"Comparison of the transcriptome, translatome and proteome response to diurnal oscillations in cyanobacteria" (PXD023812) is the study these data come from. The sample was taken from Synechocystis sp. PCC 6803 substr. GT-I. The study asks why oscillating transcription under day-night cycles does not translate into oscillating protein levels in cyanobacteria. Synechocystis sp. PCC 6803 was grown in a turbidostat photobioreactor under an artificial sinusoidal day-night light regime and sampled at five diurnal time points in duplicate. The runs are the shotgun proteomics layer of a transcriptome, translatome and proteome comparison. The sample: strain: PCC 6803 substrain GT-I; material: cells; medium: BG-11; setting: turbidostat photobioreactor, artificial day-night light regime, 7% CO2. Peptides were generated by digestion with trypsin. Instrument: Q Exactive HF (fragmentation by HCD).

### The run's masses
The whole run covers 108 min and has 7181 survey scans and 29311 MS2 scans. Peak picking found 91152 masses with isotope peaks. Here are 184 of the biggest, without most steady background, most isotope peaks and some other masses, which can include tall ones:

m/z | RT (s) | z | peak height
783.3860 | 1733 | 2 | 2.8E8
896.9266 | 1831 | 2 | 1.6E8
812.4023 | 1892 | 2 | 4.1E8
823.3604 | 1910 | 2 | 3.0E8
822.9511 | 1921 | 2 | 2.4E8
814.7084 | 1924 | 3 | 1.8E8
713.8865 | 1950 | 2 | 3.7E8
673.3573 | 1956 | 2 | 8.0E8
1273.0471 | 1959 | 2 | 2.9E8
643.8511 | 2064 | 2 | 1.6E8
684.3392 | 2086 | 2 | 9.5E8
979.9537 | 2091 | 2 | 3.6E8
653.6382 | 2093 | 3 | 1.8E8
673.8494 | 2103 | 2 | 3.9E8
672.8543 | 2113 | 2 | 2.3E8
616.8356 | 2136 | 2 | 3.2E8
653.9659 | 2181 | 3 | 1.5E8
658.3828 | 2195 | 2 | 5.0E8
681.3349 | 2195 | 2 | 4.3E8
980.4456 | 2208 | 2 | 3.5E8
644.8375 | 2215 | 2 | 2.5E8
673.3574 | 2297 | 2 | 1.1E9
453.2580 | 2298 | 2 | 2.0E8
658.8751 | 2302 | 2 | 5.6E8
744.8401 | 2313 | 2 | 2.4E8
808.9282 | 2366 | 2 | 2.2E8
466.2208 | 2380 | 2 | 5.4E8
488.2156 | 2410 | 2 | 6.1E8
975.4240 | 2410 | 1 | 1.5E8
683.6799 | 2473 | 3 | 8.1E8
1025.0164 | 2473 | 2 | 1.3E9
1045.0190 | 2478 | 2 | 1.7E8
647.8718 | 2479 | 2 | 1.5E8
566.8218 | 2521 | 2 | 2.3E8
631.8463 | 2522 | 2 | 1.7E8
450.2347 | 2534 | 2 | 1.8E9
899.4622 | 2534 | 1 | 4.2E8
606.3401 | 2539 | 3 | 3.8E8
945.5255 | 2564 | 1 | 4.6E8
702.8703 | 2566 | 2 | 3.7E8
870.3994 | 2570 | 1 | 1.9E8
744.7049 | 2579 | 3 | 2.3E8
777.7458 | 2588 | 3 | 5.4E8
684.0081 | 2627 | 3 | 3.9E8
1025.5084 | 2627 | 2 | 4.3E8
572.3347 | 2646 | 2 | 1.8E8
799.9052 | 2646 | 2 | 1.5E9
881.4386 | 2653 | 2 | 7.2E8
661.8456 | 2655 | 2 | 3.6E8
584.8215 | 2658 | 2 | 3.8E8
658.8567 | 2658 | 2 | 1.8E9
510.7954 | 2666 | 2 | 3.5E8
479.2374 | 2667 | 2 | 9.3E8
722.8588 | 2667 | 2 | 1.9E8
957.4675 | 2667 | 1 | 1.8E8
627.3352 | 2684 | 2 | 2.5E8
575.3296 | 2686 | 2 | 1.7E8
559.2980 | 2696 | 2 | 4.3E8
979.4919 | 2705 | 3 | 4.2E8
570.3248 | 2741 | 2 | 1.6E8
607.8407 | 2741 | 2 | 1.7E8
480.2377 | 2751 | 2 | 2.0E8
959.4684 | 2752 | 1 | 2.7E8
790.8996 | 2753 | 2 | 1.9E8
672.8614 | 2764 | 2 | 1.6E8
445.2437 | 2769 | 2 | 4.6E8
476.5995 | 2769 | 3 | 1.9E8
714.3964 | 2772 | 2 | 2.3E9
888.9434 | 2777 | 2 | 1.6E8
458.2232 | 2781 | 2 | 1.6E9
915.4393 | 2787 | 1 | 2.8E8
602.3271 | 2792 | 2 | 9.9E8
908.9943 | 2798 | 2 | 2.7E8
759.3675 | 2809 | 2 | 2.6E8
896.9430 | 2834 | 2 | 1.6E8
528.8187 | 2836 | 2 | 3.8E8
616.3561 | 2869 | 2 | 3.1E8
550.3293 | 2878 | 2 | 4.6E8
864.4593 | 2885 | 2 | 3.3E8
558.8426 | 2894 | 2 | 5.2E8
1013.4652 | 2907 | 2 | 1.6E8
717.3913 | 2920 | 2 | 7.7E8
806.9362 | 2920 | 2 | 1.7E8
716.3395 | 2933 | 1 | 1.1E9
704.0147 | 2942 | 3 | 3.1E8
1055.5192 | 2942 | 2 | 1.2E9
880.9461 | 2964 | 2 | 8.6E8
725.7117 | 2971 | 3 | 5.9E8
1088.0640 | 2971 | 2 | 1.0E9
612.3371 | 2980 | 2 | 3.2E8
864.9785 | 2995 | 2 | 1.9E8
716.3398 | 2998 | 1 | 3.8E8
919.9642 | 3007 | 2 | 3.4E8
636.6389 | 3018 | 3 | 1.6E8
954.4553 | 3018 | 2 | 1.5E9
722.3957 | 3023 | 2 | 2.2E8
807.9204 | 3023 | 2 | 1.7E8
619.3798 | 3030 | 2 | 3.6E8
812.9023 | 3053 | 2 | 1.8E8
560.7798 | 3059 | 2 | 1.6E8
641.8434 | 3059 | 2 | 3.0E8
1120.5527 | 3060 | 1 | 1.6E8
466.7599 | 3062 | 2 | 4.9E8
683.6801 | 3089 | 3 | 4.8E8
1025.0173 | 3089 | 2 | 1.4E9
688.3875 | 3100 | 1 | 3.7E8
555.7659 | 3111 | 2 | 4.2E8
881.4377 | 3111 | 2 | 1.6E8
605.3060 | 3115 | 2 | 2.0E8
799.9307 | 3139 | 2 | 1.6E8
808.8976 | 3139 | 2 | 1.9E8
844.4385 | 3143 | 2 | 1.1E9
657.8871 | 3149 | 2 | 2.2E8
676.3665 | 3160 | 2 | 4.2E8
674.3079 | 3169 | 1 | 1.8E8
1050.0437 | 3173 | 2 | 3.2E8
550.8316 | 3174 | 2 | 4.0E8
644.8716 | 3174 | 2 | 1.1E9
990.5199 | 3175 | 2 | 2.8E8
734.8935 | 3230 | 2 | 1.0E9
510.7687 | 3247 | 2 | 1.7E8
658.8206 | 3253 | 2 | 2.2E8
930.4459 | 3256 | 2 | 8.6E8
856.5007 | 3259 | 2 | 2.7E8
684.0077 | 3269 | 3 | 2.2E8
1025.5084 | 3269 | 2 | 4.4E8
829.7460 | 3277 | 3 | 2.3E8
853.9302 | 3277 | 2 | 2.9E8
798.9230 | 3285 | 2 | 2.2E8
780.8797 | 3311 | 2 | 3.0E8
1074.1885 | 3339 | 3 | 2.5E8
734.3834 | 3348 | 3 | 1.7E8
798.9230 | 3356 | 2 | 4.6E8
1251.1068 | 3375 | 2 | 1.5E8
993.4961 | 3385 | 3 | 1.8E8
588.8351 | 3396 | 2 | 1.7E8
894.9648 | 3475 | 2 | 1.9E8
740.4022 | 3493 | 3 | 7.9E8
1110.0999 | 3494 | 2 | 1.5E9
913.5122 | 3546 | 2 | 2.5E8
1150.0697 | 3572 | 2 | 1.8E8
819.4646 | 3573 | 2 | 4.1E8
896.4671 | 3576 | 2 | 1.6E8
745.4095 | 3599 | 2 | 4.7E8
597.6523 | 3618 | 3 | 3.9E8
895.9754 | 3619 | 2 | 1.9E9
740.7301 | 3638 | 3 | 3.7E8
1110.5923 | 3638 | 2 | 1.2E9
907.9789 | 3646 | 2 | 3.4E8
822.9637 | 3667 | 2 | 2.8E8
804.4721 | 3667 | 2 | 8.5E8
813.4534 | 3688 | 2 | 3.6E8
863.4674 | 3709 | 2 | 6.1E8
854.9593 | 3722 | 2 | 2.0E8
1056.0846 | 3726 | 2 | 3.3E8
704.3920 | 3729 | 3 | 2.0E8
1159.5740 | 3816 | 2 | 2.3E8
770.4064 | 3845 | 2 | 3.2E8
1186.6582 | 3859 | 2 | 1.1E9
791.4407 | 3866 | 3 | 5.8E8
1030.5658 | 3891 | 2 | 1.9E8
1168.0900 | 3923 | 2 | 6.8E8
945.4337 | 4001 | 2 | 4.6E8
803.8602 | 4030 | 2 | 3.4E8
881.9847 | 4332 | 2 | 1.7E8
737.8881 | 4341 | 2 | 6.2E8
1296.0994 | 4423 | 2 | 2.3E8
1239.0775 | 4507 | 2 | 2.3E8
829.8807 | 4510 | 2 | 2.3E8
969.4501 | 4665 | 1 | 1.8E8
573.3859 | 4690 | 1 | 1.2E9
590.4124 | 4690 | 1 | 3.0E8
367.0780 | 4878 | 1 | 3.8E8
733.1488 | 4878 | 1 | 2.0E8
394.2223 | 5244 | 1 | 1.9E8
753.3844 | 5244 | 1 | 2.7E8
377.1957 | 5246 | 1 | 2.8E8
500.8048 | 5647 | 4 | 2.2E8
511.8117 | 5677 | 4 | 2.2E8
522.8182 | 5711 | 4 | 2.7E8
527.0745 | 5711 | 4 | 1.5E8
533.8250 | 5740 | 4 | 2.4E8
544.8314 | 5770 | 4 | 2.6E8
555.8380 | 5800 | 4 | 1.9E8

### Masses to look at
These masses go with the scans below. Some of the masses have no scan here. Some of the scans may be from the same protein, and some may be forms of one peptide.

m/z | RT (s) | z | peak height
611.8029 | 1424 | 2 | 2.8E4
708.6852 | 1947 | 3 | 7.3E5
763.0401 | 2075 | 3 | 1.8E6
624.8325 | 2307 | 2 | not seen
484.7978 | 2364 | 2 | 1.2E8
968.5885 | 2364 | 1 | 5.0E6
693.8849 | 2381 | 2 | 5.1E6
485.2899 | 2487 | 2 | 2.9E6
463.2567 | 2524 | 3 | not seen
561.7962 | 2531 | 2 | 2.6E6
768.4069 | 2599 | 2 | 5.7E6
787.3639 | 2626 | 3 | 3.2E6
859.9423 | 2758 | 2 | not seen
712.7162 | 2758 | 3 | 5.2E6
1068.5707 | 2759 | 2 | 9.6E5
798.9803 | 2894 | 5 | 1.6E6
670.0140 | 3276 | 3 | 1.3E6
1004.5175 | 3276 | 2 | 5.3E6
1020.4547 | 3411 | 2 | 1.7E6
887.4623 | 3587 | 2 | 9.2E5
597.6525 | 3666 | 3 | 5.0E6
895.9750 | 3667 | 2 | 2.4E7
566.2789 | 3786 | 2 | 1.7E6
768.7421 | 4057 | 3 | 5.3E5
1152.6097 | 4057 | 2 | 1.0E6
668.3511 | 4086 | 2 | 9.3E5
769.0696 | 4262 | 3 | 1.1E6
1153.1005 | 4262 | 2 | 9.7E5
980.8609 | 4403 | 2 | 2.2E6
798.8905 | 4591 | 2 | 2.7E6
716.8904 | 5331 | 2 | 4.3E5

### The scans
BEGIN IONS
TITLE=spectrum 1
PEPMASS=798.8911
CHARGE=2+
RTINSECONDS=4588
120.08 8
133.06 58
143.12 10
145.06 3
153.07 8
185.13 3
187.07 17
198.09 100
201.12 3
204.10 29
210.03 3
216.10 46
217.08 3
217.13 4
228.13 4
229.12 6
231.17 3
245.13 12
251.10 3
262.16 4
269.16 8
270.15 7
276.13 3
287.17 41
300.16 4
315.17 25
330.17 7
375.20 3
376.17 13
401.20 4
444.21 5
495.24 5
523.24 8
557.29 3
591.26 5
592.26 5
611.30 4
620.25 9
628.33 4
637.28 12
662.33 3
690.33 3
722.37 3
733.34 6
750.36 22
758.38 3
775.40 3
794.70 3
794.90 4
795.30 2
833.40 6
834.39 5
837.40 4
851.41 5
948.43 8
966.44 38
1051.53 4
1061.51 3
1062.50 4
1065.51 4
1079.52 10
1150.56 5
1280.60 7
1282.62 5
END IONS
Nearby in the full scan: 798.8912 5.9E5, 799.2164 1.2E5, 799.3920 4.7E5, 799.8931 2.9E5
First choice: GSAVPFMFNLTDLAN (confidence 0.99)
Labelled peaks: {"198.09": "b3-H2O", "133.06": "y1", "216.10": "b3", "287.17": "a4", "204.10": "y2", "315.17": "b4", "750.36": "internal PFMFNL", "187.07": "y2-NH3", "376.17": "internal PFM", "637.28": "internal PFMFN", "245.13": "internal PF", "120.08": "Imm-F", "523.24": "internal PFMF", "1280.60": "b12", "330.17": "internal LTD", "229.12": "internal DL", "1282.62": "y11", "444.21": "internal NLTD", "401.20": "internal TDLA", "228.13": "internal NL", "300.16": "y3-NH3", "217.13": "internal PF-CO", "837.40": "b8", "628.33": "y6-H2O", "201.12": "internal DL-CO", "185.13": "internal LA", "375.20": "internal FNL", "662.33": "a7", "690.33": "b7", "217.08": "internal TD", "145.06": "b2"}

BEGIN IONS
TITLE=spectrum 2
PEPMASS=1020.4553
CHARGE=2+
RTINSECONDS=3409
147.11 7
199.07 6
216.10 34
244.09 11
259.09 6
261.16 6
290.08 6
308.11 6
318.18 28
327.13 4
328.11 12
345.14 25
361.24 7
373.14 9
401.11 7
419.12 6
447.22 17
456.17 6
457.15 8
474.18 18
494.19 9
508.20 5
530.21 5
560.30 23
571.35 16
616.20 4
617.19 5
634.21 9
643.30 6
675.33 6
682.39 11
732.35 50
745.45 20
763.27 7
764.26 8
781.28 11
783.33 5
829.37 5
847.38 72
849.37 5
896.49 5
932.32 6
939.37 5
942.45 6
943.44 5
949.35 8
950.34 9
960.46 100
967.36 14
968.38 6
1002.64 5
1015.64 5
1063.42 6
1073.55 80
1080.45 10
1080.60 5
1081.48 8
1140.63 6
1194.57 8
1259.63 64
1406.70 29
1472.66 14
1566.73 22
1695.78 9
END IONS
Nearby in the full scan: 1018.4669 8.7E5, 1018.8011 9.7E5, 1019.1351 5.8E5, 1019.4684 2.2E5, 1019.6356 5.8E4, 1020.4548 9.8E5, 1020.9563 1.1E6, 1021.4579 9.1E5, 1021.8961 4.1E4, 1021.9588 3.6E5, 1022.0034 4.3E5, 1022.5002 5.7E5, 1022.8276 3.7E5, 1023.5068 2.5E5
First choice: TNEEC[Carbamidomethyl]FWIIDGDLEGNK (confidence 0.99)
Labelled peaks: {"960.46": "y9", "1073.55": "y10", "847.38": "y8", "1259.63": "y11", "732.35": "y7", "216.10": "b2", "1406.70": "y12", "318.18": "y3", "345.14": "b3", "560.30": "y5", "1566.73": "y13", "474.18": "b4", "447.22": "y4", "967.36": "b7", "328.11": "b3-NH3", "781.28": "b6", "244.09": "internal NE", "1080.45": "b8", "373.14": "internal NEE", "634.21": "b5", "1695.78": "y14", "494.19": "internal C[Carbamidomethyl]FW", "950.34": "b7-NH3", "764.26": "b6-NH3", "457.15": "b4-NH3", "949.35": "b7-H2O", "147.11": "y1", "763.27": "b6-H2O", "675.33": "y6", "199.07": "b2-NH3", "261.16": "y2", "308.11": "internal C[Carbamidomethyl]F", "259.09": "internal EE", "290.08": "internal EC[Carbamidomethyl]", "942.45": "y9-H2O", "1063.42": "b8-NH3", "456.17": "b4-H2O", "943.44": "y9-NH3", "617.19": "b5-NH3", "829.37": "y8-H2O", "939.37": "a7", "616.20": "b5-H2O", "327.13": "b3-H2O"}

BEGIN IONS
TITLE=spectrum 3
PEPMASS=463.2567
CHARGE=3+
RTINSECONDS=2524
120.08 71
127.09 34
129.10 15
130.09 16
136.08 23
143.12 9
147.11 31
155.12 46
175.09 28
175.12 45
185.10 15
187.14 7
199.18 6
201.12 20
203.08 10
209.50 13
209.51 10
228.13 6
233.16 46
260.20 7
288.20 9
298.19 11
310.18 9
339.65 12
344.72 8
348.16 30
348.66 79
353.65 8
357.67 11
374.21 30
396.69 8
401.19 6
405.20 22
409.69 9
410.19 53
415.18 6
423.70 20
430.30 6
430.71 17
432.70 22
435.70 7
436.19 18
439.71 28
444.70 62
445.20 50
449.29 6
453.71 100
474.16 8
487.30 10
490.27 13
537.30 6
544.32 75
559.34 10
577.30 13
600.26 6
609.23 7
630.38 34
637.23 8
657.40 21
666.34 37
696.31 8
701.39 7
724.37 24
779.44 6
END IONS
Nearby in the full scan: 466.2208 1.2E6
First choice: VQDTSSLLGIAQR (confidence 0.90)
Labelled peaks: {"544.32": "y5", "175.12": "y1", "374.21": "y3", "657.40": "y6", "487.30": "y4", "600.26": "b6-H2O", "228.13": "b2"}

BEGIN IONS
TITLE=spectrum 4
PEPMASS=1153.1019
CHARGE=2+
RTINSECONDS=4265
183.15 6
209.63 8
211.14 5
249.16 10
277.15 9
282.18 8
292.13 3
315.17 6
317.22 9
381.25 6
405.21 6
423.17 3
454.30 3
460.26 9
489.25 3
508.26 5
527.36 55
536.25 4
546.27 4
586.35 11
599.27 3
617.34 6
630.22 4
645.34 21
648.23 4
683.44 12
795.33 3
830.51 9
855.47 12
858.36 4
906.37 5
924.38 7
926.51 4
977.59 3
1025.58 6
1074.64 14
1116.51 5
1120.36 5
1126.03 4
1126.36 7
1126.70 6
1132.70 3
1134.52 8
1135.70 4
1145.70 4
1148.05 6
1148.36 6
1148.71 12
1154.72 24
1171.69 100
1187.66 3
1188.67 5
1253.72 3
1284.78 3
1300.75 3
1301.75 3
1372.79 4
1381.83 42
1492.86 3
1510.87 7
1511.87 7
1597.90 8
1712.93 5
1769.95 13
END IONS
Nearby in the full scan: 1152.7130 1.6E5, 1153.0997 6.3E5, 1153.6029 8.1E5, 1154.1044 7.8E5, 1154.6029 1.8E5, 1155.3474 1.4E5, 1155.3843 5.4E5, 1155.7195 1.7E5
First choice: YLAGMGN[Deamidated]SEPLPPFFGVPIAVK (confidence 0.99)
Labelled peaks: {"1171.69": "y11", "527.36": "y5", "1381.83": "y13", "645.34": "internal PPFFGV", "1074.64": "y10", "1769.95": "y17", "683.44": "y7", "586.35": "y11^2+", "249.16": "a2", "317.22": "y3", "830.51": "y8", "277.15": "b2", "1134.52": "b11", "282.18": "internal PIA", "1597.90": "y15", "924.38": "b9", "1511.87": "y14 iso1", "1510.87": "y14", "405.21": "b4", "183.15": "internal PL-CO", "381.25": "internal VPIA", "1712.93": "y16", "211.14": "internal PL", "906.37": "b9-H2O", "1116.51": "b11-H2O", "508.26": "a5", "536.25": "b5", "546.27": "internal PPFFG", "489.25": "internal PPFF", "795.33": "b8", "1284.78": "y12", "977.59": "y9", "1492.86": "y14-H2O"}

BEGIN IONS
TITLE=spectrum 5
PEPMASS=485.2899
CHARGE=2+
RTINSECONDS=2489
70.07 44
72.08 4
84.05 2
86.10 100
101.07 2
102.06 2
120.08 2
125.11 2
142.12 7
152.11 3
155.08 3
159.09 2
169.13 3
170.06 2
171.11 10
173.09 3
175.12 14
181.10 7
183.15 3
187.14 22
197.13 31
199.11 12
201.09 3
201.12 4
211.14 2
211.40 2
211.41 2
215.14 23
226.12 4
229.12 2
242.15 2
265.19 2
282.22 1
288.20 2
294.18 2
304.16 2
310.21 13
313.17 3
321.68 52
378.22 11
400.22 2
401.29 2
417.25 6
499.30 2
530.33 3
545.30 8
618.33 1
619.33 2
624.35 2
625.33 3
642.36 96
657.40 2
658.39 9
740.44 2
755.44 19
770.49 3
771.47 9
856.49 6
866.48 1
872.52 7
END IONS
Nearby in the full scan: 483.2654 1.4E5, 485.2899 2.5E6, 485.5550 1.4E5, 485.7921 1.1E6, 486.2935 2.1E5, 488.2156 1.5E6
First choice: PTIQQ[Deamidated]LIR (confidence 0.90); alternatively PTIQ[Deamidated]QLIR (confidence 0.05)
Labelled peaks for the leading candidate: {"86.10": "Imm-L/I", "70.07": "Imm-P", "175.12": "y1", "199.11": "b2", "171.11": "a2", "658.39": "y5", "771.47": "y6", "872.52": "y7", "181.10": "b2-H2O", "530.33": "y4", "294.18": "b3-H2O", "401.29": "y3", "101.07": "Imm-Q", "288.20": "y2", "84.05": "Imm-Q-NH3"}

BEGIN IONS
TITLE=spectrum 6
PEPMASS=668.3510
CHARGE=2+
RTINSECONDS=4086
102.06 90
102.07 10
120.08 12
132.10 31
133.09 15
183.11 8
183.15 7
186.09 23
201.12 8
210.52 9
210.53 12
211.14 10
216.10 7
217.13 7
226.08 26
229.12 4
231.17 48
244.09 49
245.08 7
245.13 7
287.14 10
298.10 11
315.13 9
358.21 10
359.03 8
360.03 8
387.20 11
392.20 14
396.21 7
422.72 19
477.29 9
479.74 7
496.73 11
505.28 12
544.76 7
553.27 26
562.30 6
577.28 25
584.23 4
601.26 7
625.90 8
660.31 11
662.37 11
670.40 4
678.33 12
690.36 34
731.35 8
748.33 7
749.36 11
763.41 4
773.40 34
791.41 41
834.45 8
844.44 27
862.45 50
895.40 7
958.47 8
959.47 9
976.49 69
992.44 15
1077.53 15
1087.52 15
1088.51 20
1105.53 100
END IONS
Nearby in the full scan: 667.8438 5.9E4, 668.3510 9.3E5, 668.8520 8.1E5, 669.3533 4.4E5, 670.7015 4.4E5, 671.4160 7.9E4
First choice: LPFFGGATANEVL (confidence 0.95)
Labelled peaks: {"1105.53": "b11", "102.06": "Imm-E", "976.49": "b10", "862.45": "b9", "244.09": "internal NE", "231.17": "y2", "791.41": "b8", "773.40": "b8-H2O", "690.36": "b7", "132.10": "y1", "844.44": "b9-H2O", "226.08": "internal NE-H2O", "577.28": "internal PFFGGA", "186.09": "internal AN", "1088.51": "b11-NH3", "1077.53": "a11", "1087.52": "b11-H2O", "392.20": "internal PFF", "505.28": "b4", "120.08": "Imm-F", "662.37": "a7", "287.14": "internal TAN", "358.21": "b3", "211.14": "b2", "959.47": "b10-NH3", "315.13": "internal ANE", "477.29": "a4", "958.47": "b10-H2O", "834.45": "a9", "201.12": "internal EV-CO", "216.10": "internal NE-CO", "183.15": "a2", "245.13": "internal PF", "217.13": "internal PF-CO", "562.30": "b5", "229.12": "internal EV", "763.41": "a8"}

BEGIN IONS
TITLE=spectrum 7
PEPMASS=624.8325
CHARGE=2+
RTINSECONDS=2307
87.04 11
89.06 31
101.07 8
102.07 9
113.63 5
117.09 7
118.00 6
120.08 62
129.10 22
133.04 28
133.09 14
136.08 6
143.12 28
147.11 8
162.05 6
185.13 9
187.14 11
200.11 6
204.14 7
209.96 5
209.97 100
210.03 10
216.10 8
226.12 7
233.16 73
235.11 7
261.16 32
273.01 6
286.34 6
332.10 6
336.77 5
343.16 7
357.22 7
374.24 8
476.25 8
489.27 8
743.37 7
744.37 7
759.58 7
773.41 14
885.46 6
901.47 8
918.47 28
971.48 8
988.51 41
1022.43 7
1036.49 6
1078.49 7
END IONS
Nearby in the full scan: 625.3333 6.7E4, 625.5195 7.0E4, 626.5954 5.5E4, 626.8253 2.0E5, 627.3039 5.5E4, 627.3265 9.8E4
First choice: LFSQGNLDNKL (confidence 0.99)
Labelled peaks: {"233.16": "a2", "120.08": "Imm-F", "988.51": "y9", "261.16": "b2", "773.41": "y7", "374.24": "y3", "489.27": "y4", "101.07": "Imm-Q", "901.47": "y8", "971.48": "y9-NH3", "476.25": "b4", "343.16": "internal NLD", "743.37": "b7-NH3"}

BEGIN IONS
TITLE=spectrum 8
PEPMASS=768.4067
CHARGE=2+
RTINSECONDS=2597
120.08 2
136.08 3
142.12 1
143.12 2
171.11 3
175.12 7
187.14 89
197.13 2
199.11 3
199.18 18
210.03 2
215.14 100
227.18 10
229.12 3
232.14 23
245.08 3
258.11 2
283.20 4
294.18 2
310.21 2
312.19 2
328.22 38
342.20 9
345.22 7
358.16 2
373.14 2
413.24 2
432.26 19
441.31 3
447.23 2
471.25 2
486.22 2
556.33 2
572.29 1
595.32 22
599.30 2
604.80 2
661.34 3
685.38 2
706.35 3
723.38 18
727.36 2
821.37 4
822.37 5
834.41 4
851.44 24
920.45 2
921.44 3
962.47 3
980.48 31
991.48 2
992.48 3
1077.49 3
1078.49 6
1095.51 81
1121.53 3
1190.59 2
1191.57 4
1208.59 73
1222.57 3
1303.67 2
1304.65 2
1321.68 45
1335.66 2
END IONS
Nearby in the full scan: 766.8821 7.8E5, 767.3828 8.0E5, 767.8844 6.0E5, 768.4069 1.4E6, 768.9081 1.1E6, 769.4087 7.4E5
First choice: TIILDEQQYSIGR (confidence 0.99)
Labelled peaks: {"215.14": "b2", "187.14": "a2", "1095.51": "y9", "1208.59": "y10", "1321.68": "y11", "328.22": "b3", "980.48": "y8", "851.44": "y7", "232.14": "y2", "595.32": "y5", "432.26": "y4", "723.38": "y6", "199.18": "internal II-CO", "227.18": "internal II", "342.20": "internal ILD", "175.12": "y1", "345.22": "y3", "1078.49": "y9-NH3", "834.41": "y7-NH3", "962.47": "y8-H2O", "229.12": "internal LD", "661.34": "y11^2+", "136.08": "Imm-Y", "245.08": "internal DE", "441.31": "b4", "171.11": "internal IG", "1077.49": "y9-H2O", "706.35": "y6-NH3", "310.21": "b3-H2O", "1190.59": "y10-H2O", "358.16": "internal LDE", "373.14": "internal DEQ", "1303.67": "y11-H2O", "556.33": "b5", "604.80": "y10^2+", "143.12": "internal IG-CO", "471.25": "internal ILDE", "197.13": "b2-H2O", "685.38": "b6", "486.22": "internal LDEQ", "258.11": "internal EQ"}

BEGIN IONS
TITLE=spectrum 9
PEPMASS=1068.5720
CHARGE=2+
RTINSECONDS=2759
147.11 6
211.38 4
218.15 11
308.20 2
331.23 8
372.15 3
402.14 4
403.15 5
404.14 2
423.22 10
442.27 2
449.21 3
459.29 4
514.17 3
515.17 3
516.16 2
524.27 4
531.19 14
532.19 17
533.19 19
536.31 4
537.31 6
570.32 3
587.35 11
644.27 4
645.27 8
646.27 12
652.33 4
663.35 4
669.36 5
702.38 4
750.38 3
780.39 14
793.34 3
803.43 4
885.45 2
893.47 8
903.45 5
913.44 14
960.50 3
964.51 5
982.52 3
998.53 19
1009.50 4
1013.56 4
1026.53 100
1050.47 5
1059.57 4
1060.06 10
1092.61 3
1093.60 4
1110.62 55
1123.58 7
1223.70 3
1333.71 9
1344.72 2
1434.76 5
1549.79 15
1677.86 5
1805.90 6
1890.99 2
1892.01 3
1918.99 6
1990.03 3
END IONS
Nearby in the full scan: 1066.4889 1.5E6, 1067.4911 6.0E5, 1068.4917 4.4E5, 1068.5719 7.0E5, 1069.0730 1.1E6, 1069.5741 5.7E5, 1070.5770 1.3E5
First choice: RYETLSYLPPLTDQQIAK (confidence 0.99)
Labelled peaks: {"1026.53": "b8", "1110.62": "y10", "998.53": "a8", "1549.79": "b13", "913.44": "b7", "218.15": "y2", "587.35": "y5", "1060.06": "precursor-NH3^2+", "1333.71": "b11", "331.23": "y3", "1123.58": "b9", "147.11": "y1", "1805.90": "b15", "1918.99": "b16", "903.45": "b15^2+", "1677.86": "b14", "1434.76": "b12", "1059.57": "precursor-H2O^2+", "652.33": "internal PPLTDQ", "1013.56": "y9", "663.35": "b5", "702.38": "y6", "803.43": "y7", "1009.50": "b8-NH3", "1093.60": "y10-H2O iso1", "459.29": "y4", "524.27": "internal PPLTD", "570.32": "y5-NH3", "1892.01": "a16 iso1", "1990.03": "b17", "1092.61": "y10-H2O", "750.38": "b6", "449.21": "b3", "1223.70": "y11", "372.15": "internal DQQ", "308.20": "internal LPP", "885.45": "a7", "442.27": "y4-NH3", "1890.99": "a16"}

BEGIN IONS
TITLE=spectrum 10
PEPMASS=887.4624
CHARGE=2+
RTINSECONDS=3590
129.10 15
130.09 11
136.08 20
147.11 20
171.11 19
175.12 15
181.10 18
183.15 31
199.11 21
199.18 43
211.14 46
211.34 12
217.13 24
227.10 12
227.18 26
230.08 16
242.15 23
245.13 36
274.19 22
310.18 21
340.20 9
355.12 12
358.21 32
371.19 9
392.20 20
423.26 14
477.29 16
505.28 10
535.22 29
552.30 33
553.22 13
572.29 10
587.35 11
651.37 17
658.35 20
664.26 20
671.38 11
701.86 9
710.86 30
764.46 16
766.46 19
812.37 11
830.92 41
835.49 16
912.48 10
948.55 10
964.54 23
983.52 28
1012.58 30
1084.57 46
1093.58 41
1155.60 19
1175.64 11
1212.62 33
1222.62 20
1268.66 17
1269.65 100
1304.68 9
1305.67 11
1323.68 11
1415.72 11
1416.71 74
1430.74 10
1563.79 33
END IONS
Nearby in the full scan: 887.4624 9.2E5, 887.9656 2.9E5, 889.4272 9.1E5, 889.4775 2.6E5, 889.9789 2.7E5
Compared with scan 6, the neutral mass is about 438.22 Da heavier. Shared peaks include scan 6's b2, b3 and b4.
First choice: LPFFGGATAN[Ammonia-loss]EVLAEVR (confidence 0.70)
Labelled peaks: {"1269.65": "y13", "1416.71": "y14", "211.14": "b2", "1084.57": "y10", "830.92": "y16^2+", "1212.62": "y12", "1563.79": "y15", "358.21": "b3", "183.15": "a2", "983.52": "y9", "274.19": "y2", "392.20": "internal PFF", "1155.60": "y11", "477.29": "a4", "175.12": "y1", "587.35": "y5", "505.28": "b4", "912.48": "y8", "340.20": "b3-H2O"}

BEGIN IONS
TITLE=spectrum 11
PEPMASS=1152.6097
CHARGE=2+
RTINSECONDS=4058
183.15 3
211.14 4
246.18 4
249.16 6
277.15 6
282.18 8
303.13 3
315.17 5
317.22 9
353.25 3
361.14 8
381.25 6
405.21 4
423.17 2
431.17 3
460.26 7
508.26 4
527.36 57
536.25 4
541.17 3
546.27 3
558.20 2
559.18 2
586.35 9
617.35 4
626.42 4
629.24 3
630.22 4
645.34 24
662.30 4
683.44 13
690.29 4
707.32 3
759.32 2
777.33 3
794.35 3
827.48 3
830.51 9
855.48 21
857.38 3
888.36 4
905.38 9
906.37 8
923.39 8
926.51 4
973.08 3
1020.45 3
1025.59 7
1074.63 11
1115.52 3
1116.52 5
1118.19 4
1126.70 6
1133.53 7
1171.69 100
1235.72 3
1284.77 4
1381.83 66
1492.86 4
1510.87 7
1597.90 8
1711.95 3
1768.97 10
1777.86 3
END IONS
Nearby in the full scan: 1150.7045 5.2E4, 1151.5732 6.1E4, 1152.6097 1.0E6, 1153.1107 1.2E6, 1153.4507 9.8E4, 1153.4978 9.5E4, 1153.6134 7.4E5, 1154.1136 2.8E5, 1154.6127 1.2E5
Against scan 4, the neutral mass is about 0.98 Da lighter. Shared peaks include scan 4's y8, y10, y11, y11^2+, y12, y13, y14 and y15. Shifted by that mass: that scan's b8 to 794.35, b9 to 923.39, b11 to 1133.53, y16 to 1711.95, y17 to 1768.97.
First choice: YLAGMGNSEPLPPFFGVPIAVK (confidence 0.99)
Labelled peaks: {"1171.69": "y11", "1381.83": "y13", "527.36": "y5", "645.34": "internal PPFFGV", "683.44": "y7", "1074.63": "y10", "1768.97": "y17", "317.22": "y3", "586.35": "y11^2+", "830.51": "y8", "905.38": "b9-H2O", "1597.90": "y15", "282.18": "internal PIA", "923.39": "b9", "906.37": "b9-NH3", "1510.87": "y14", "1133.53": "b11", "277.15": "b2", "249.16": "a2", "381.25": "internal VPIA", "1116.52": "b11-H2O iso1", "1284.77": "y12", "405.21": "b4", "690.29": "b7-NH3", "536.25": "b5", "508.26": "a5", "1492.86": "y14-H2O", "211.14": "internal PL", "246.18": "y2", "626.42": "y6", "1115.52": "b11-H2O", "546.27": "internal PPFFG", "1711.95": "y16", "794.35": "b8", "183.15": "internal PL-CO", "777.33": "b8-NH3", "707.32": "b7", "1020.45": "b10", "1777.86": "b17"}

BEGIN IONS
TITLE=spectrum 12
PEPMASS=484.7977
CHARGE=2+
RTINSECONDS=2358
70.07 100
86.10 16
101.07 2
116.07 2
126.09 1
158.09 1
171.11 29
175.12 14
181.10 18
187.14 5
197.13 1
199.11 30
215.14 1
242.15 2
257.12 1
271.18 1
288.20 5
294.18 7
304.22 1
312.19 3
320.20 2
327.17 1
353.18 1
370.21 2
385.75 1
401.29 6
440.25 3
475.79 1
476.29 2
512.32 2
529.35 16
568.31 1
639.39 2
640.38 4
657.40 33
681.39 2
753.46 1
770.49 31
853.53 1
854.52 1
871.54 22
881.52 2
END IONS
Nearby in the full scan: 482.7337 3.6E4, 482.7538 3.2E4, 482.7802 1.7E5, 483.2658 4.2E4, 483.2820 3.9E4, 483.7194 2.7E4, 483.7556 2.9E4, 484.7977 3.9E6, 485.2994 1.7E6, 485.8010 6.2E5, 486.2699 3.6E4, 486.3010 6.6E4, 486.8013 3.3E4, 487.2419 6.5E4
Compared with scan 5, the neutral mass is about 0.98 Da lighter. The peaks in common include scan 5's b2, y1, y2 and y3. Shifted by that mass: scan 5's y4 to 529.35, y5 to 657.40, y6 to 770.49, y7 to 871.54.
First choice: PTIQQLIR (confidence 0.99)
Labelled peaks: {"70.07": "Imm-P", "657.40": "y5", "770.49": "y6", "199.11": "b2", "171.11": "a2", "871.54": "y7", "181.10": "b2-H2O", "86.10": "Imm-L/I", "529.35": "y4", "175.12": "y1", "294.18": "b3-H2O", "401.29": "y3", "187.14": "internal TI-CO", "288.20": "y2", "640.38": "y5-NH3", "312.19": "b3", "440.25": "b4", "242.15": "internal IQ", "476.29": "precursor-NH3^2+", "101.07": "Imm-Q", "370.21": "internal IQQ", "681.39": "b6", "512.32": "y4-NH3", "215.14": "internal TI", "854.52": "y7-NH3", "385.75": "y6^2+", "753.46": "y6-NH3", "853.53": "y7-H2O", "568.31": "b5", "271.18": "y2-NH3", "475.79": "precursor-H2O^2+", "197.13": "internal TI-H2O", "257.12": "internal QQ", "158.09": "y1-NH3"}

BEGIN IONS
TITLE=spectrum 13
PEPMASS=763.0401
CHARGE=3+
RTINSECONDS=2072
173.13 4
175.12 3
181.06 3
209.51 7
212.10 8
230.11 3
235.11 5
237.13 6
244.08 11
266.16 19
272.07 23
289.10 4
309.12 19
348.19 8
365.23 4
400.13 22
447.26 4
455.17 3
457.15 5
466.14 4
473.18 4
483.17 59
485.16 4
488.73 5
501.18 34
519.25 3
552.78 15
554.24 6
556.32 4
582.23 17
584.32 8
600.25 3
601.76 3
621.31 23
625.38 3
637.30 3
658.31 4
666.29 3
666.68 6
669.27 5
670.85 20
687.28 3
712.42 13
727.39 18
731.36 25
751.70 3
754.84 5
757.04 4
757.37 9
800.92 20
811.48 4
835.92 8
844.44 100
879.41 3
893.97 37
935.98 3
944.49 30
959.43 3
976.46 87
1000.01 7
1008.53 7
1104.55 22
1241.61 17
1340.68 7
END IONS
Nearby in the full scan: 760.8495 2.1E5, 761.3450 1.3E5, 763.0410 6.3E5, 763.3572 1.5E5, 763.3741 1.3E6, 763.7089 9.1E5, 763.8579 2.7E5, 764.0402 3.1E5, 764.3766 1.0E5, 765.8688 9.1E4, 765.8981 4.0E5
First choice: [Gln->pyro-Glu]-QC[Carbamidomethyl]QTVSFIVHKPNQNQGRY (confidence 0.99)
Labelled peaks: {"844.44": "y14^2+", "976.46": "y8", "483.17": "b4-H2O", "893.97": "y15^2+", "501.18": "b4", "944.49": "y16^2+", "272.07": "b2", "621.31": "y10^2+", "1104.55": "y9", "400.13": "b3", "670.85": "y11^2+", "800.92": "y13^2+", "266.16": "internal HK", "727.39": "y12^2+", "582.23": "b5-H2O", "1241.61": "y10", "552.78": "y9^2+", "244.08": "a2", "757.37": "precursor-NH3^3+", "348.19": "internal SFI", "212.10": "internal PN", "835.92": "y14-NH3^2+", "1000.01": "y17-NH3^2+", "1008.53": "y17^2+", "1340.68": "y11", "237.13": "internal VH", "669.27": "b6-H2O", "488.73": "y8^2+", "235.11": "internal SF", "289.10": "internal C[Carbamidomethyl]Q", "447.26": "internal VSFI", "757.04": "precursor-H2O^3+", "365.23": "internal VHK", "473.18": "a4", "600.25": "b5", "637.30": "y5", "687.28": "b6", "230.11": "internal QT", "959.43": "y8-NH3", "879.41": "y7", "935.98": "y16-NH3^2+"}

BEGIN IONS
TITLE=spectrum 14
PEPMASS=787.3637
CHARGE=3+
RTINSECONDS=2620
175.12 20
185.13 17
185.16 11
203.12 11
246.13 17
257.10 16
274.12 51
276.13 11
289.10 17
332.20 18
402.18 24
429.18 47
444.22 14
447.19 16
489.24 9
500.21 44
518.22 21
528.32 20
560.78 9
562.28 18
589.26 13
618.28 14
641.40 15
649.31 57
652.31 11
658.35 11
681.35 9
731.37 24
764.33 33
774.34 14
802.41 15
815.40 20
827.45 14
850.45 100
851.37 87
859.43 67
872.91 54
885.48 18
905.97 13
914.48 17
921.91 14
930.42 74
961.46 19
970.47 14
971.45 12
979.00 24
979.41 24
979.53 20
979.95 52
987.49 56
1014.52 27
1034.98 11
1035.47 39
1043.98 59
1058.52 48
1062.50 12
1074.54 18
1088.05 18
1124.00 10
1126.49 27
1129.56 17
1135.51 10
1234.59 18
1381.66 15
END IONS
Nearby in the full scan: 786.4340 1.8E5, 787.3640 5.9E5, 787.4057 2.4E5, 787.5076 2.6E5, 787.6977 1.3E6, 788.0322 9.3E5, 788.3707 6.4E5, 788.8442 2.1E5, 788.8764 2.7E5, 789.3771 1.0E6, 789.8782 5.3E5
First choice: LC[Carbamidomethyl]QVN[Deamidated]DRFTVFQSDSGAVC[Carbamidomethyl]R (confidence 0.99)
Labelled peaks: {"851.37": "y8", "930.42": "y16^2+", "1043.98": "y18^2+", "649.31": "y6", "872.91": "y15^2+", "979.95": "y17^2+", "274.12": "b2", "1035.47": "y18-NH3^2+", "764.33": "y7", "1126.49": "y10", "402.18": "b3", "815.40": "y14^2+", "175.12": "y1", "562.28": "y5", "1234.59": "b10", "289.10": "internal C[Carbamidomethyl]Q", "246.13": "a2", "1381.66": "b11", "921.91": "y16-NH3^2+", "971.45": "y17-NH3^2+", "276.13": "internal FQ", "1034.98": "y18-H2O^2+", "1124.00": "y19^2+", "1135.51": "b9"}

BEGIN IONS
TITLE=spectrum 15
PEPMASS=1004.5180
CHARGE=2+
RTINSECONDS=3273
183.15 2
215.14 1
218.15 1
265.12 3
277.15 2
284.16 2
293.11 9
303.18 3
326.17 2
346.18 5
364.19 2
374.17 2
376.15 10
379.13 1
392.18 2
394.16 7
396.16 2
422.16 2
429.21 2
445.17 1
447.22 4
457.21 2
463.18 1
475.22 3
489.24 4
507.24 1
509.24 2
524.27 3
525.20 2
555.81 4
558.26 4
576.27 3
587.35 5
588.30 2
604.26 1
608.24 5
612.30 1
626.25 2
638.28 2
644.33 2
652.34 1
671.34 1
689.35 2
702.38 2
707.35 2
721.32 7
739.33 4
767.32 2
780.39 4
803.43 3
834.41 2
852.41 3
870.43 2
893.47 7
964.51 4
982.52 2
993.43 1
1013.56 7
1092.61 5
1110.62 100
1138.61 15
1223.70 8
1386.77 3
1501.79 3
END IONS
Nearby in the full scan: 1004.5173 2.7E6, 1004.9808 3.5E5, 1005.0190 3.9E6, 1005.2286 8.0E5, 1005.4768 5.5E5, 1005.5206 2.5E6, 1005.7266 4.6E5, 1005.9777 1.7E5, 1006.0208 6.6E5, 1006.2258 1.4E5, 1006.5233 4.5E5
Compared with scan 9, the neutral mass is about 128.11 Da lighter. The peaks in common include scan 9's y2, y5, y6, y7, y9, y10 and y11.
First choice: YETLS[Formyl]YLPPLTDQQIAK (confidence 0.90)
Labelled peaks: {"1110.62": "y10", "376.15": "b3-H2O", "293.11": "b2", "1223.70": "y11", "1013.56": "y9", "394.16": "b3", "1092.61": "y10-H2O", "587.35": "y5", "555.81": "y10^2+", "489.24": "b4-H2O", "1386.77": "y12", "1501.79": "y13", "524.27": "internal PPLTD", "265.12": "a2", "803.43": "y7", "277.15": "internal YL", "767.32": "b6-H2O", "702.38": "y6", "392.18": "internal LS[Formyl]Y", "374.17": "internal LS[Formyl]Y-H2O", "507.24": "b4", "604.26": "b5-H2O", "215.14": "internal TL", "218.15": "y2"}

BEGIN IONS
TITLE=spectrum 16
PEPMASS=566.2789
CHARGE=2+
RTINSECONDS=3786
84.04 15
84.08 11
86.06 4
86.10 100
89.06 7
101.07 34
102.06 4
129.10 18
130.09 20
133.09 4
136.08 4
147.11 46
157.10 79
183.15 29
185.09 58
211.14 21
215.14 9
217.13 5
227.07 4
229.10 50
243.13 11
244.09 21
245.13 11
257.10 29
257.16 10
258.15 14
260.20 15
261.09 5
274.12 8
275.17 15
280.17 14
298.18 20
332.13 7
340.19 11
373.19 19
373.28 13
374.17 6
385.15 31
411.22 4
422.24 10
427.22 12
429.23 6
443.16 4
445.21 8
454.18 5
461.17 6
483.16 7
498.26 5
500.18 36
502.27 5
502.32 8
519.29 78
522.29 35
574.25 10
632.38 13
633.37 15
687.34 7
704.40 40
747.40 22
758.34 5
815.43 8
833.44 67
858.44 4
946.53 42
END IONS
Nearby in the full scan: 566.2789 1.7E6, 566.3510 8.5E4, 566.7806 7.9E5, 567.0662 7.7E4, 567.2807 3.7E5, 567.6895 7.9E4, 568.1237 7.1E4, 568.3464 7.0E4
First choice: C[Carbamidomethyl]LQ[Ammonia-loss]DLPFQK (confidence 0.75)
Labelled peaks: {"86.10": "Imm-L/I", "519.29": "y4", "147.11": "y1", "500.18": "b4", "101.07": "Imm-Q", "385.15": "b3", "747.40": "y6", "130.09": "y1-NH3", "373.19": "internal PFQ", "129.10": "y1-H2O", "275.17": "y2", "84.04": "Imm-Q-NH3", "258.15": "y2-NH3", "632.38": "y5", "84.08": "Imm-K-NH3", "422.24": "y3", "257.16": "y2-H2O", "274.12": "b2", "483.16": "b4-NH3", "502.27": "y4-NH3", "858.44": "y7"}

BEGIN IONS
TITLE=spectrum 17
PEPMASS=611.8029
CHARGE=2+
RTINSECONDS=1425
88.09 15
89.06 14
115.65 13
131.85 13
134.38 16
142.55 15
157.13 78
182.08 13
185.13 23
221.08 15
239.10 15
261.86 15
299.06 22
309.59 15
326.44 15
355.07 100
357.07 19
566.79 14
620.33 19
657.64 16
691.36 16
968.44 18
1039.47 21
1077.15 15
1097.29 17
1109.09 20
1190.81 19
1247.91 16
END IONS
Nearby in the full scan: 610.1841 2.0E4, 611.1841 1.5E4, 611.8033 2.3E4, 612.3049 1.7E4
First choice: AIAEM[Oxidation]AGSESIK (confidence 0.90)
Labelled peaks: {"157.13": "a2", "185.13": "b2", "620.33": "y6", "691.36": "y7"}

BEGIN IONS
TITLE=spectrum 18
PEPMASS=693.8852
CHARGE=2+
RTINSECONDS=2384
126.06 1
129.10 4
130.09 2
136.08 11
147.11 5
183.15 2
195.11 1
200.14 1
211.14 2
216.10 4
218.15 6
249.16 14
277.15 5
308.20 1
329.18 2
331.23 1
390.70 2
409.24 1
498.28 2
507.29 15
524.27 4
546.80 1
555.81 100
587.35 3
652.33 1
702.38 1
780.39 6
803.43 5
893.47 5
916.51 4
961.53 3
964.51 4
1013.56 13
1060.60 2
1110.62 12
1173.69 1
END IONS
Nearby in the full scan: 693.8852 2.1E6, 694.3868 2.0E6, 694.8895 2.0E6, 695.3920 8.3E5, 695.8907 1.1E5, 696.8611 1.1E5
Against scan 9, this peptide measures about 749.37 Da lighter. Recurring here: that scan's y1, y2, y3, y5, y6, y7, y9 and y10. Shifted by that mass: that scan's b8 to 277.15 (b2 here).
First choice: YLPPLTDQQIAK (confidence 0.99)
Labelled peaks: {"555.81": "y10^2+", "507.29": "y9^2+", "249.16": "a2", "1013.56": "y9", "1110.62": "y10", "136.08": "Imm-Y", "218.15": "y2", "277.15": "b2", "803.43": "y7", "147.11": "y1", "916.51": "y8", "129.10": "y1-H2O", "524.27": "internal PPLTD", "587.35": "y5", "183.15": "internal LP-CO", "130.09": "y1-NH3", "211.14": "internal LP", "498.28": "y9-H2O^2+", "702.38": "y6", "409.24": "internal PPLT", "546.80": "y10-H2O^2+", "652.33": "internal PPLTDQ", "200.14": "y2-H2O", "195.11": "internal PP", "308.20": "internal LPP", "331.23": "y3"}

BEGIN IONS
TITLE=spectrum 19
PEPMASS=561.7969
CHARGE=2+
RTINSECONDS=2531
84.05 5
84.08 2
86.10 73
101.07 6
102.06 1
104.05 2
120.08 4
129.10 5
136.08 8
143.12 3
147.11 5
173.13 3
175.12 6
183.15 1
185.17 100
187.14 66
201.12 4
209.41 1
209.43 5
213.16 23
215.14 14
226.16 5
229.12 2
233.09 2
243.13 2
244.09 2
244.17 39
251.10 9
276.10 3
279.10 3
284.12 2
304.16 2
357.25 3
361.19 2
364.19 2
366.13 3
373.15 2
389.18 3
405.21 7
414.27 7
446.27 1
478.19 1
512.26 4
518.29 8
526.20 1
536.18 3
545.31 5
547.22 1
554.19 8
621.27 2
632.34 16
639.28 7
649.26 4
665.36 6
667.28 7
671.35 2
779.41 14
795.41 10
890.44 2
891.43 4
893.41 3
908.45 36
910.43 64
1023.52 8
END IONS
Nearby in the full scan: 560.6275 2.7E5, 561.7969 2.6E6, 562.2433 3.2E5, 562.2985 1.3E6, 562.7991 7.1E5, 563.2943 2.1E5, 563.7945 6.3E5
First choice: VLN[Deamidated]YSMGLPK (confidence 0.99)
Labelled peaks: {"185.17": "a2", "86.10": "Imm-L/I", "910.43": "y8", "244.17": "y2", "213.16": "b2", "632.34": "y6", "795.41": "y7", "251.10": "internal YS", "1023.52": "y9", "136.08": "Imm-Y", "414.27": "y4", "226.16": "y2-H2O", "129.10": "y1-H2O", "147.11": "y1", "545.31": "y5", "512.26": "y9^2+", "201.12": "internal LN[Deamidated]-CO", "276.10": "internal SMG", "893.41": "y8-NH3", "366.13": "internal N[Deamidated]YS", "279.10": "internal N[Deamidated]Y", "389.18": "internal SMGL", "357.25": "y3", "233.09": "internal YS-H2O", "229.12": "internal LN[Deamidated]", "84.08": "Imm-K-NH3", "104.05": "Imm-M"}

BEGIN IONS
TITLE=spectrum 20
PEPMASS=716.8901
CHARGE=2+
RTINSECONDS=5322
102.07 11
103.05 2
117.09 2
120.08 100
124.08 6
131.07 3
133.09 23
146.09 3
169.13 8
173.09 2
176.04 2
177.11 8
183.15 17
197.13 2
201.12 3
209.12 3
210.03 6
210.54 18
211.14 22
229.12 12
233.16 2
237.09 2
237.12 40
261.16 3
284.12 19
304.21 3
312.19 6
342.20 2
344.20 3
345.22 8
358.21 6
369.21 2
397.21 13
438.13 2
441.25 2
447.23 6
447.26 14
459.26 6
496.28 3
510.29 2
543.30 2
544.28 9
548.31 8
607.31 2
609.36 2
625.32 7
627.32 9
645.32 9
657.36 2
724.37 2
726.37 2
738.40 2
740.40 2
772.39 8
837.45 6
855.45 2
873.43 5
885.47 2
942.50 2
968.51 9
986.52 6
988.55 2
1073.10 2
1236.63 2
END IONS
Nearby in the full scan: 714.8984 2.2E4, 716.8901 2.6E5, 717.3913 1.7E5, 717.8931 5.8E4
First choice: LDIPADLFTPLFA (confidence 0.99)
Labelled peaks: {"120.08": "Imm-F", "237.12": "y2", "211.14": "internal IP", "284.12": "internal PAD", "183.15": "internal IP-CO", "447.26": "y4", "397.21": "internal DIPA", "229.12": "b2", "968.51": "b9-H2O", "645.32": "internal PADLFT", "544.28": "internal PADLF", "548.31": "y5", "625.32": "b6", "358.21": "internal PLF", "986.52": "b9", "447.23": "internal ADLF", "312.19": "internal TPL", "459.26": "internal LFTP", "201.12": "a2", "261.16": "internal LF", "342.20": "b3", "738.40": "b7", "607.31": "b6-H2O", "885.47": "b8", "233.16": "internal LF-CO", "510.29": "b5"}

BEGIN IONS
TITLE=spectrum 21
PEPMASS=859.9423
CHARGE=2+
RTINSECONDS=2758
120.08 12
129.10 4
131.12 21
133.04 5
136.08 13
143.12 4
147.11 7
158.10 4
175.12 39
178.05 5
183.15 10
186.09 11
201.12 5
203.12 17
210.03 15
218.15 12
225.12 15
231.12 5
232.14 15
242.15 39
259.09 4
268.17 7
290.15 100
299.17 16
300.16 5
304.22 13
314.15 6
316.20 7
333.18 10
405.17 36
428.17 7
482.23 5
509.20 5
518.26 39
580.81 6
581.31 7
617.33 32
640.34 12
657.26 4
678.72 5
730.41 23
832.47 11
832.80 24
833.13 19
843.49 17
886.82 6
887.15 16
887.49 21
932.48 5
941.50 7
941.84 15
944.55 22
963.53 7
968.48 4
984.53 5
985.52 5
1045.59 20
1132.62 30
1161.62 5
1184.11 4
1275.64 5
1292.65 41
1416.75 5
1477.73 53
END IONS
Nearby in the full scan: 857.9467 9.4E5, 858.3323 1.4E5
First choice: LQGQC[Carbamidomethyl]STTLLVLN[Deamidated]DR (confidence 0.99)
Labelled peaks: {"290.15": "y2", "1477.73": "y13", "1292.65": "y11", "175.12": "y1", "518.26": "y4", "242.15": "b2", "405.17": "y3", "617.33": "y5", "1132.62": "y10", "730.41": "y6", "944.55": "y8", "1045.59": "y9", "843.49": "y7", "299.17": "b3", "225.12": "b2-NH3", "186.09": "internal QG", "314.15": "internal QGQ", "133.04": "Imm-C(cam)", "657.26": "b6-NH3"}

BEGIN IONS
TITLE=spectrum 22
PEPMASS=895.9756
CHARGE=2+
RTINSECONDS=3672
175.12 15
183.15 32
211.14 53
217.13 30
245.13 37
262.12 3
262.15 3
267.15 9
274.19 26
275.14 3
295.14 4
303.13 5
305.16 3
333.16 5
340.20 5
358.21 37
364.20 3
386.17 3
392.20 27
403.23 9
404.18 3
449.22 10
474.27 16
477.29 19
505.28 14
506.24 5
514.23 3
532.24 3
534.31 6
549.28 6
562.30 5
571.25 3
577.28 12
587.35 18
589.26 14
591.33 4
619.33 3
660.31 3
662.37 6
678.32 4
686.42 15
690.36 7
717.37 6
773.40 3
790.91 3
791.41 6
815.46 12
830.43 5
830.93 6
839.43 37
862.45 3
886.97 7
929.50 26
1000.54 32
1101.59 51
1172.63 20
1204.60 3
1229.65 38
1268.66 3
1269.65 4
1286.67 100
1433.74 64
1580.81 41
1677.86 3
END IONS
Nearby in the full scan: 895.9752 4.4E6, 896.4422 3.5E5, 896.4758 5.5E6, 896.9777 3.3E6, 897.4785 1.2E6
Compared with scan 6, this peptide measures about 455.25 Da heavier. Recurring here: that scan's b2, b3, b4, b5, b7, b8 and b9. Moved by the same mass: that scan's y1 to 587.35 (y5 here), y2 to 686.42 (y6 here).
First choice: LPFFGGATANEVLAEVR (confidence 0.99)
Labelled peaks: {"1286.67": "y13", "1433.74": "y14", "211.14": "b2", "1101.59": "y10", "1580.81": "y15", "1229.65": "y12", "245.13": "internal PF", "839.43": "y16^2+", "358.21": "b3", "183.15": "a2", "1000.54": "y9", "217.13": "internal PF-CO", "392.20": "internal PFF", "929.50": "y8", "274.19": "y2", "1172.63": "y11", "477.29": "a4", "587.35": "y5", "474.27": "y4", "686.42": "y6", "175.12": "y1", "505.28": "b4", "577.28": "internal PFFGGA", "815.46": "y7", "449.22": "internal PFFG", "403.23": "y3", "267.15": "internal FF-CO", "690.36": "b7", "886.97": "precursor-H2O^2+", "534.31": "a5", "662.37": "a7", "717.37": "y14^2+", "830.93": "y16-NH3^2+", "791.41": "b8", "333.16": "internal FGGA", "562.30": "b5", "340.20": "b3-H2O", "506.24": "internal PFFGG", "830.43": "y16-H2O^2+", "1269.65": "y13-NH3", "591.33": "a6", "295.14": "internal FF", "1268.66": "y13-H2O", "1204.60": "b12", "619.33": "b6", "773.40": "b8-H2O", "790.91": "y15^2+", "262.12": "internal FGG", "1677.86": "y16", "862.45": "b9"}

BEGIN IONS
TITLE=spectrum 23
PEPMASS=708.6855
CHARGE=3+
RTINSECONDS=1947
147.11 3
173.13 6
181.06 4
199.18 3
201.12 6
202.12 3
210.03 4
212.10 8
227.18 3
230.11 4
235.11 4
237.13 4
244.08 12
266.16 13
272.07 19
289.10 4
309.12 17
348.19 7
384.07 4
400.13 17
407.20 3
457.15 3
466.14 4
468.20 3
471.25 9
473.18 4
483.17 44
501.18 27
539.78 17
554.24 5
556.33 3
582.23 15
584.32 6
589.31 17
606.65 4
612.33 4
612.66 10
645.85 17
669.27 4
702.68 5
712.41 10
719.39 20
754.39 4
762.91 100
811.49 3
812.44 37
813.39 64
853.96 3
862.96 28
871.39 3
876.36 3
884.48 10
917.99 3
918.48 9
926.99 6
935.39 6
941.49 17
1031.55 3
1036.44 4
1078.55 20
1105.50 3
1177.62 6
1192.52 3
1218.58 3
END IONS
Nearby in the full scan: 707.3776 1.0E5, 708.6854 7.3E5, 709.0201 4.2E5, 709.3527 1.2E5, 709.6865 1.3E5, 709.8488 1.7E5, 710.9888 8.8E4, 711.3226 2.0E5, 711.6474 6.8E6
Relative to scan 13, the neutral mass is about 163.06 Da lighter. The peaks in common include that scan's b2, b3 and b4. Shifted by that mass, divided by the ion's charge: that scan's y8 to 813.39 (y7 here), y8^2+ to 407.20 (y7^2+ here), y9 to 941.49 (y8 here), y9^2+ to 471.25 (y8^2+ here), y10 to 1078.55 (y9 here).
First choice: [Gln->pyro-Glu]-QC[Carbamidomethyl]QTVSFIVHKPNQNQGR (confidence 0.99)
Labelled peaks: {"762.91": "y13^2+", "813.39": "y7", "483.17": "b4-H2O", "812.44": "y14^2+", "862.96": "y15^2+", "501.18": "b4", "719.39": "y12^2+", "1078.55": "y9", "272.07": "b2", "539.78": "y9^2+", "400.13": "b3", "645.85": "y11^2+", "941.49": "y8", "589.31": "y10^2+", "582.23": "b5-H2O", "266.16": "internal HK", "244.08": "a2", "471.25": "y8^2+", "918.48": "y16-NH3^2+", "212.10": "internal PN", "348.19": "internal SFI", "1177.62": "y10", "926.99": "y16^2+", "173.13": "internal TV-CO", "201.12": "internal TV", "702.68": "precursor-H2O^3+", "289.10": "internal C[Carbamidomethyl]Q", "237.13": "internal VH", "235.11": "internal SF", "473.18": "a4", "230.11": "internal QT", "669.27": "b6-H2O", "754.39": "y13-NH3^2+", "407.20": "y7^2+", "853.96": "y15-H2O^2+", "917.99": "y16-H2O^2+", "202.12": "internal QT-CO"}

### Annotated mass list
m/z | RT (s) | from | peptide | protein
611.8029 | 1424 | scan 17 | AIAEM[Oxidation]AGSESIK | Sll1837 protein (P73107)
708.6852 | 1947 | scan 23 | [Gln->pyro-Glu]-QC[Carbamidomethyl]QTVSFIVHKPNQNQGR | cbbS
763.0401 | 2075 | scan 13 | [Gln->pyro-Glu]-QC[Carbamidomethyl]QTVSFIVHKPNQNQGRY | cbbS
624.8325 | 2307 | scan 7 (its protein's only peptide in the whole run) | LFSQGNLDNKL | ABC transporter (P73329) (rests on one peptide)
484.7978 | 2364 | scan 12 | PTIQQLIR | rpsL
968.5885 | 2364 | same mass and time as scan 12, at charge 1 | PTIQQLIR | rpsL
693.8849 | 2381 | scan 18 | YLPPLTDQQIAK | cbbS
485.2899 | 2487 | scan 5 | PTIQQ[Deamidated]LIR (site uncertain) | rpsL
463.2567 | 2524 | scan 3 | VQDTSSLLGIAQR | Slr1104 protein (P72748)
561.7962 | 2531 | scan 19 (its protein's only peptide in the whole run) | VLN[Deamidated]YSMGLPK | ndhM (rests on one peptide)
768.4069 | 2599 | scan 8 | TIILDEQQYSIGR | Slr1104 protein (P72748)
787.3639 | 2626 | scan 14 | LC[Carbamidomethyl]QVN[Deamidated]DRFTVFQSDSGAVC[Carbamidomethyl]R | Sll1837 protein (P73107)
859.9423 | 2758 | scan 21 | LQGQC[Carbamidomethyl]STTLLVLN[Deamidated]DR | murT
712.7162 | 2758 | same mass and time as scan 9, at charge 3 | RYETLSYLPPLTDQQIAK | cbbS
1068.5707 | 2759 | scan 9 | RYETLSYLPPLTDQQIAK | cbbS
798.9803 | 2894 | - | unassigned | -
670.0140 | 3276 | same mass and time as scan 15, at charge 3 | YETLS[Formyl]YLPPLTDQQIAK | cbbS
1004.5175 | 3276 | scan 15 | YETLS[Formyl]YLPPLTDQQIAK | cbbS
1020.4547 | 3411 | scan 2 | TNEEC[Carbamidomethyl]FWIIDGDLEGNK | Slr1104 protein (P72748)
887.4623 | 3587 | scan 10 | LPFFGGATAN[Ammonia-loss]EVLAEVR (uncertain) | cbbS, if the peptide is right
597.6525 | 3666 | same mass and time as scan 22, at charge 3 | LPFFGGATANEVLAEVR | cbbS
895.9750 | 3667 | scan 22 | LPFFGGATANEVLAEVR | cbbS
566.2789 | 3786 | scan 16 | C[Carbamidomethyl]LQ[Ammonia-loss]DLPFQK (uncertain) | Slr1104 protein (P72748), if the peptide is right
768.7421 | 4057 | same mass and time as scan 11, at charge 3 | YLAGMGNSEPLPPFFGVPIAVK | sll0828
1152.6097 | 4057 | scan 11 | YLAGMGNSEPLPPFFGVPIAVK | sll0828
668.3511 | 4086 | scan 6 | LPFFGGATANEVL | cbbS
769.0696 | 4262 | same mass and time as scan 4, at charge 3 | YLAGMGN[Deamidated]SEPLPPFFGVPIAVK | sll0828
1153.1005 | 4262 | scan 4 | YLAGMGN[Deamidated]SEPLPPFFGVPIAVK | sll0828
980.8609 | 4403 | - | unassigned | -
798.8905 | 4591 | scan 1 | GSAVPFMFNLTDLAN | phb
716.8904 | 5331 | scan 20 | LDIPADLFTPLFA | gltA

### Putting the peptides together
- Scans 2, 3 and 8: 3 peptides of Slr1104 protein (slr1104, P72748). These scans cover residues 16-28, 56-72 and 252-264 of its 613 residues. Scan 16 may belong here too.
- Scans 6, 9, 13, 15, 18, 22 and 23: 7 peptides of Ribulose bisphosphate carboxylase small subunit (cbbS, P54206). These scans cover residues 9-26, 58-74 and 95-113 of its 113 residues. Scan 10 may belong here too.
- Scans 14 and 17: 2 peptides of Sll1837 protein (sll1837, P73107). These scans cover residues 90-121 of its 145 residues.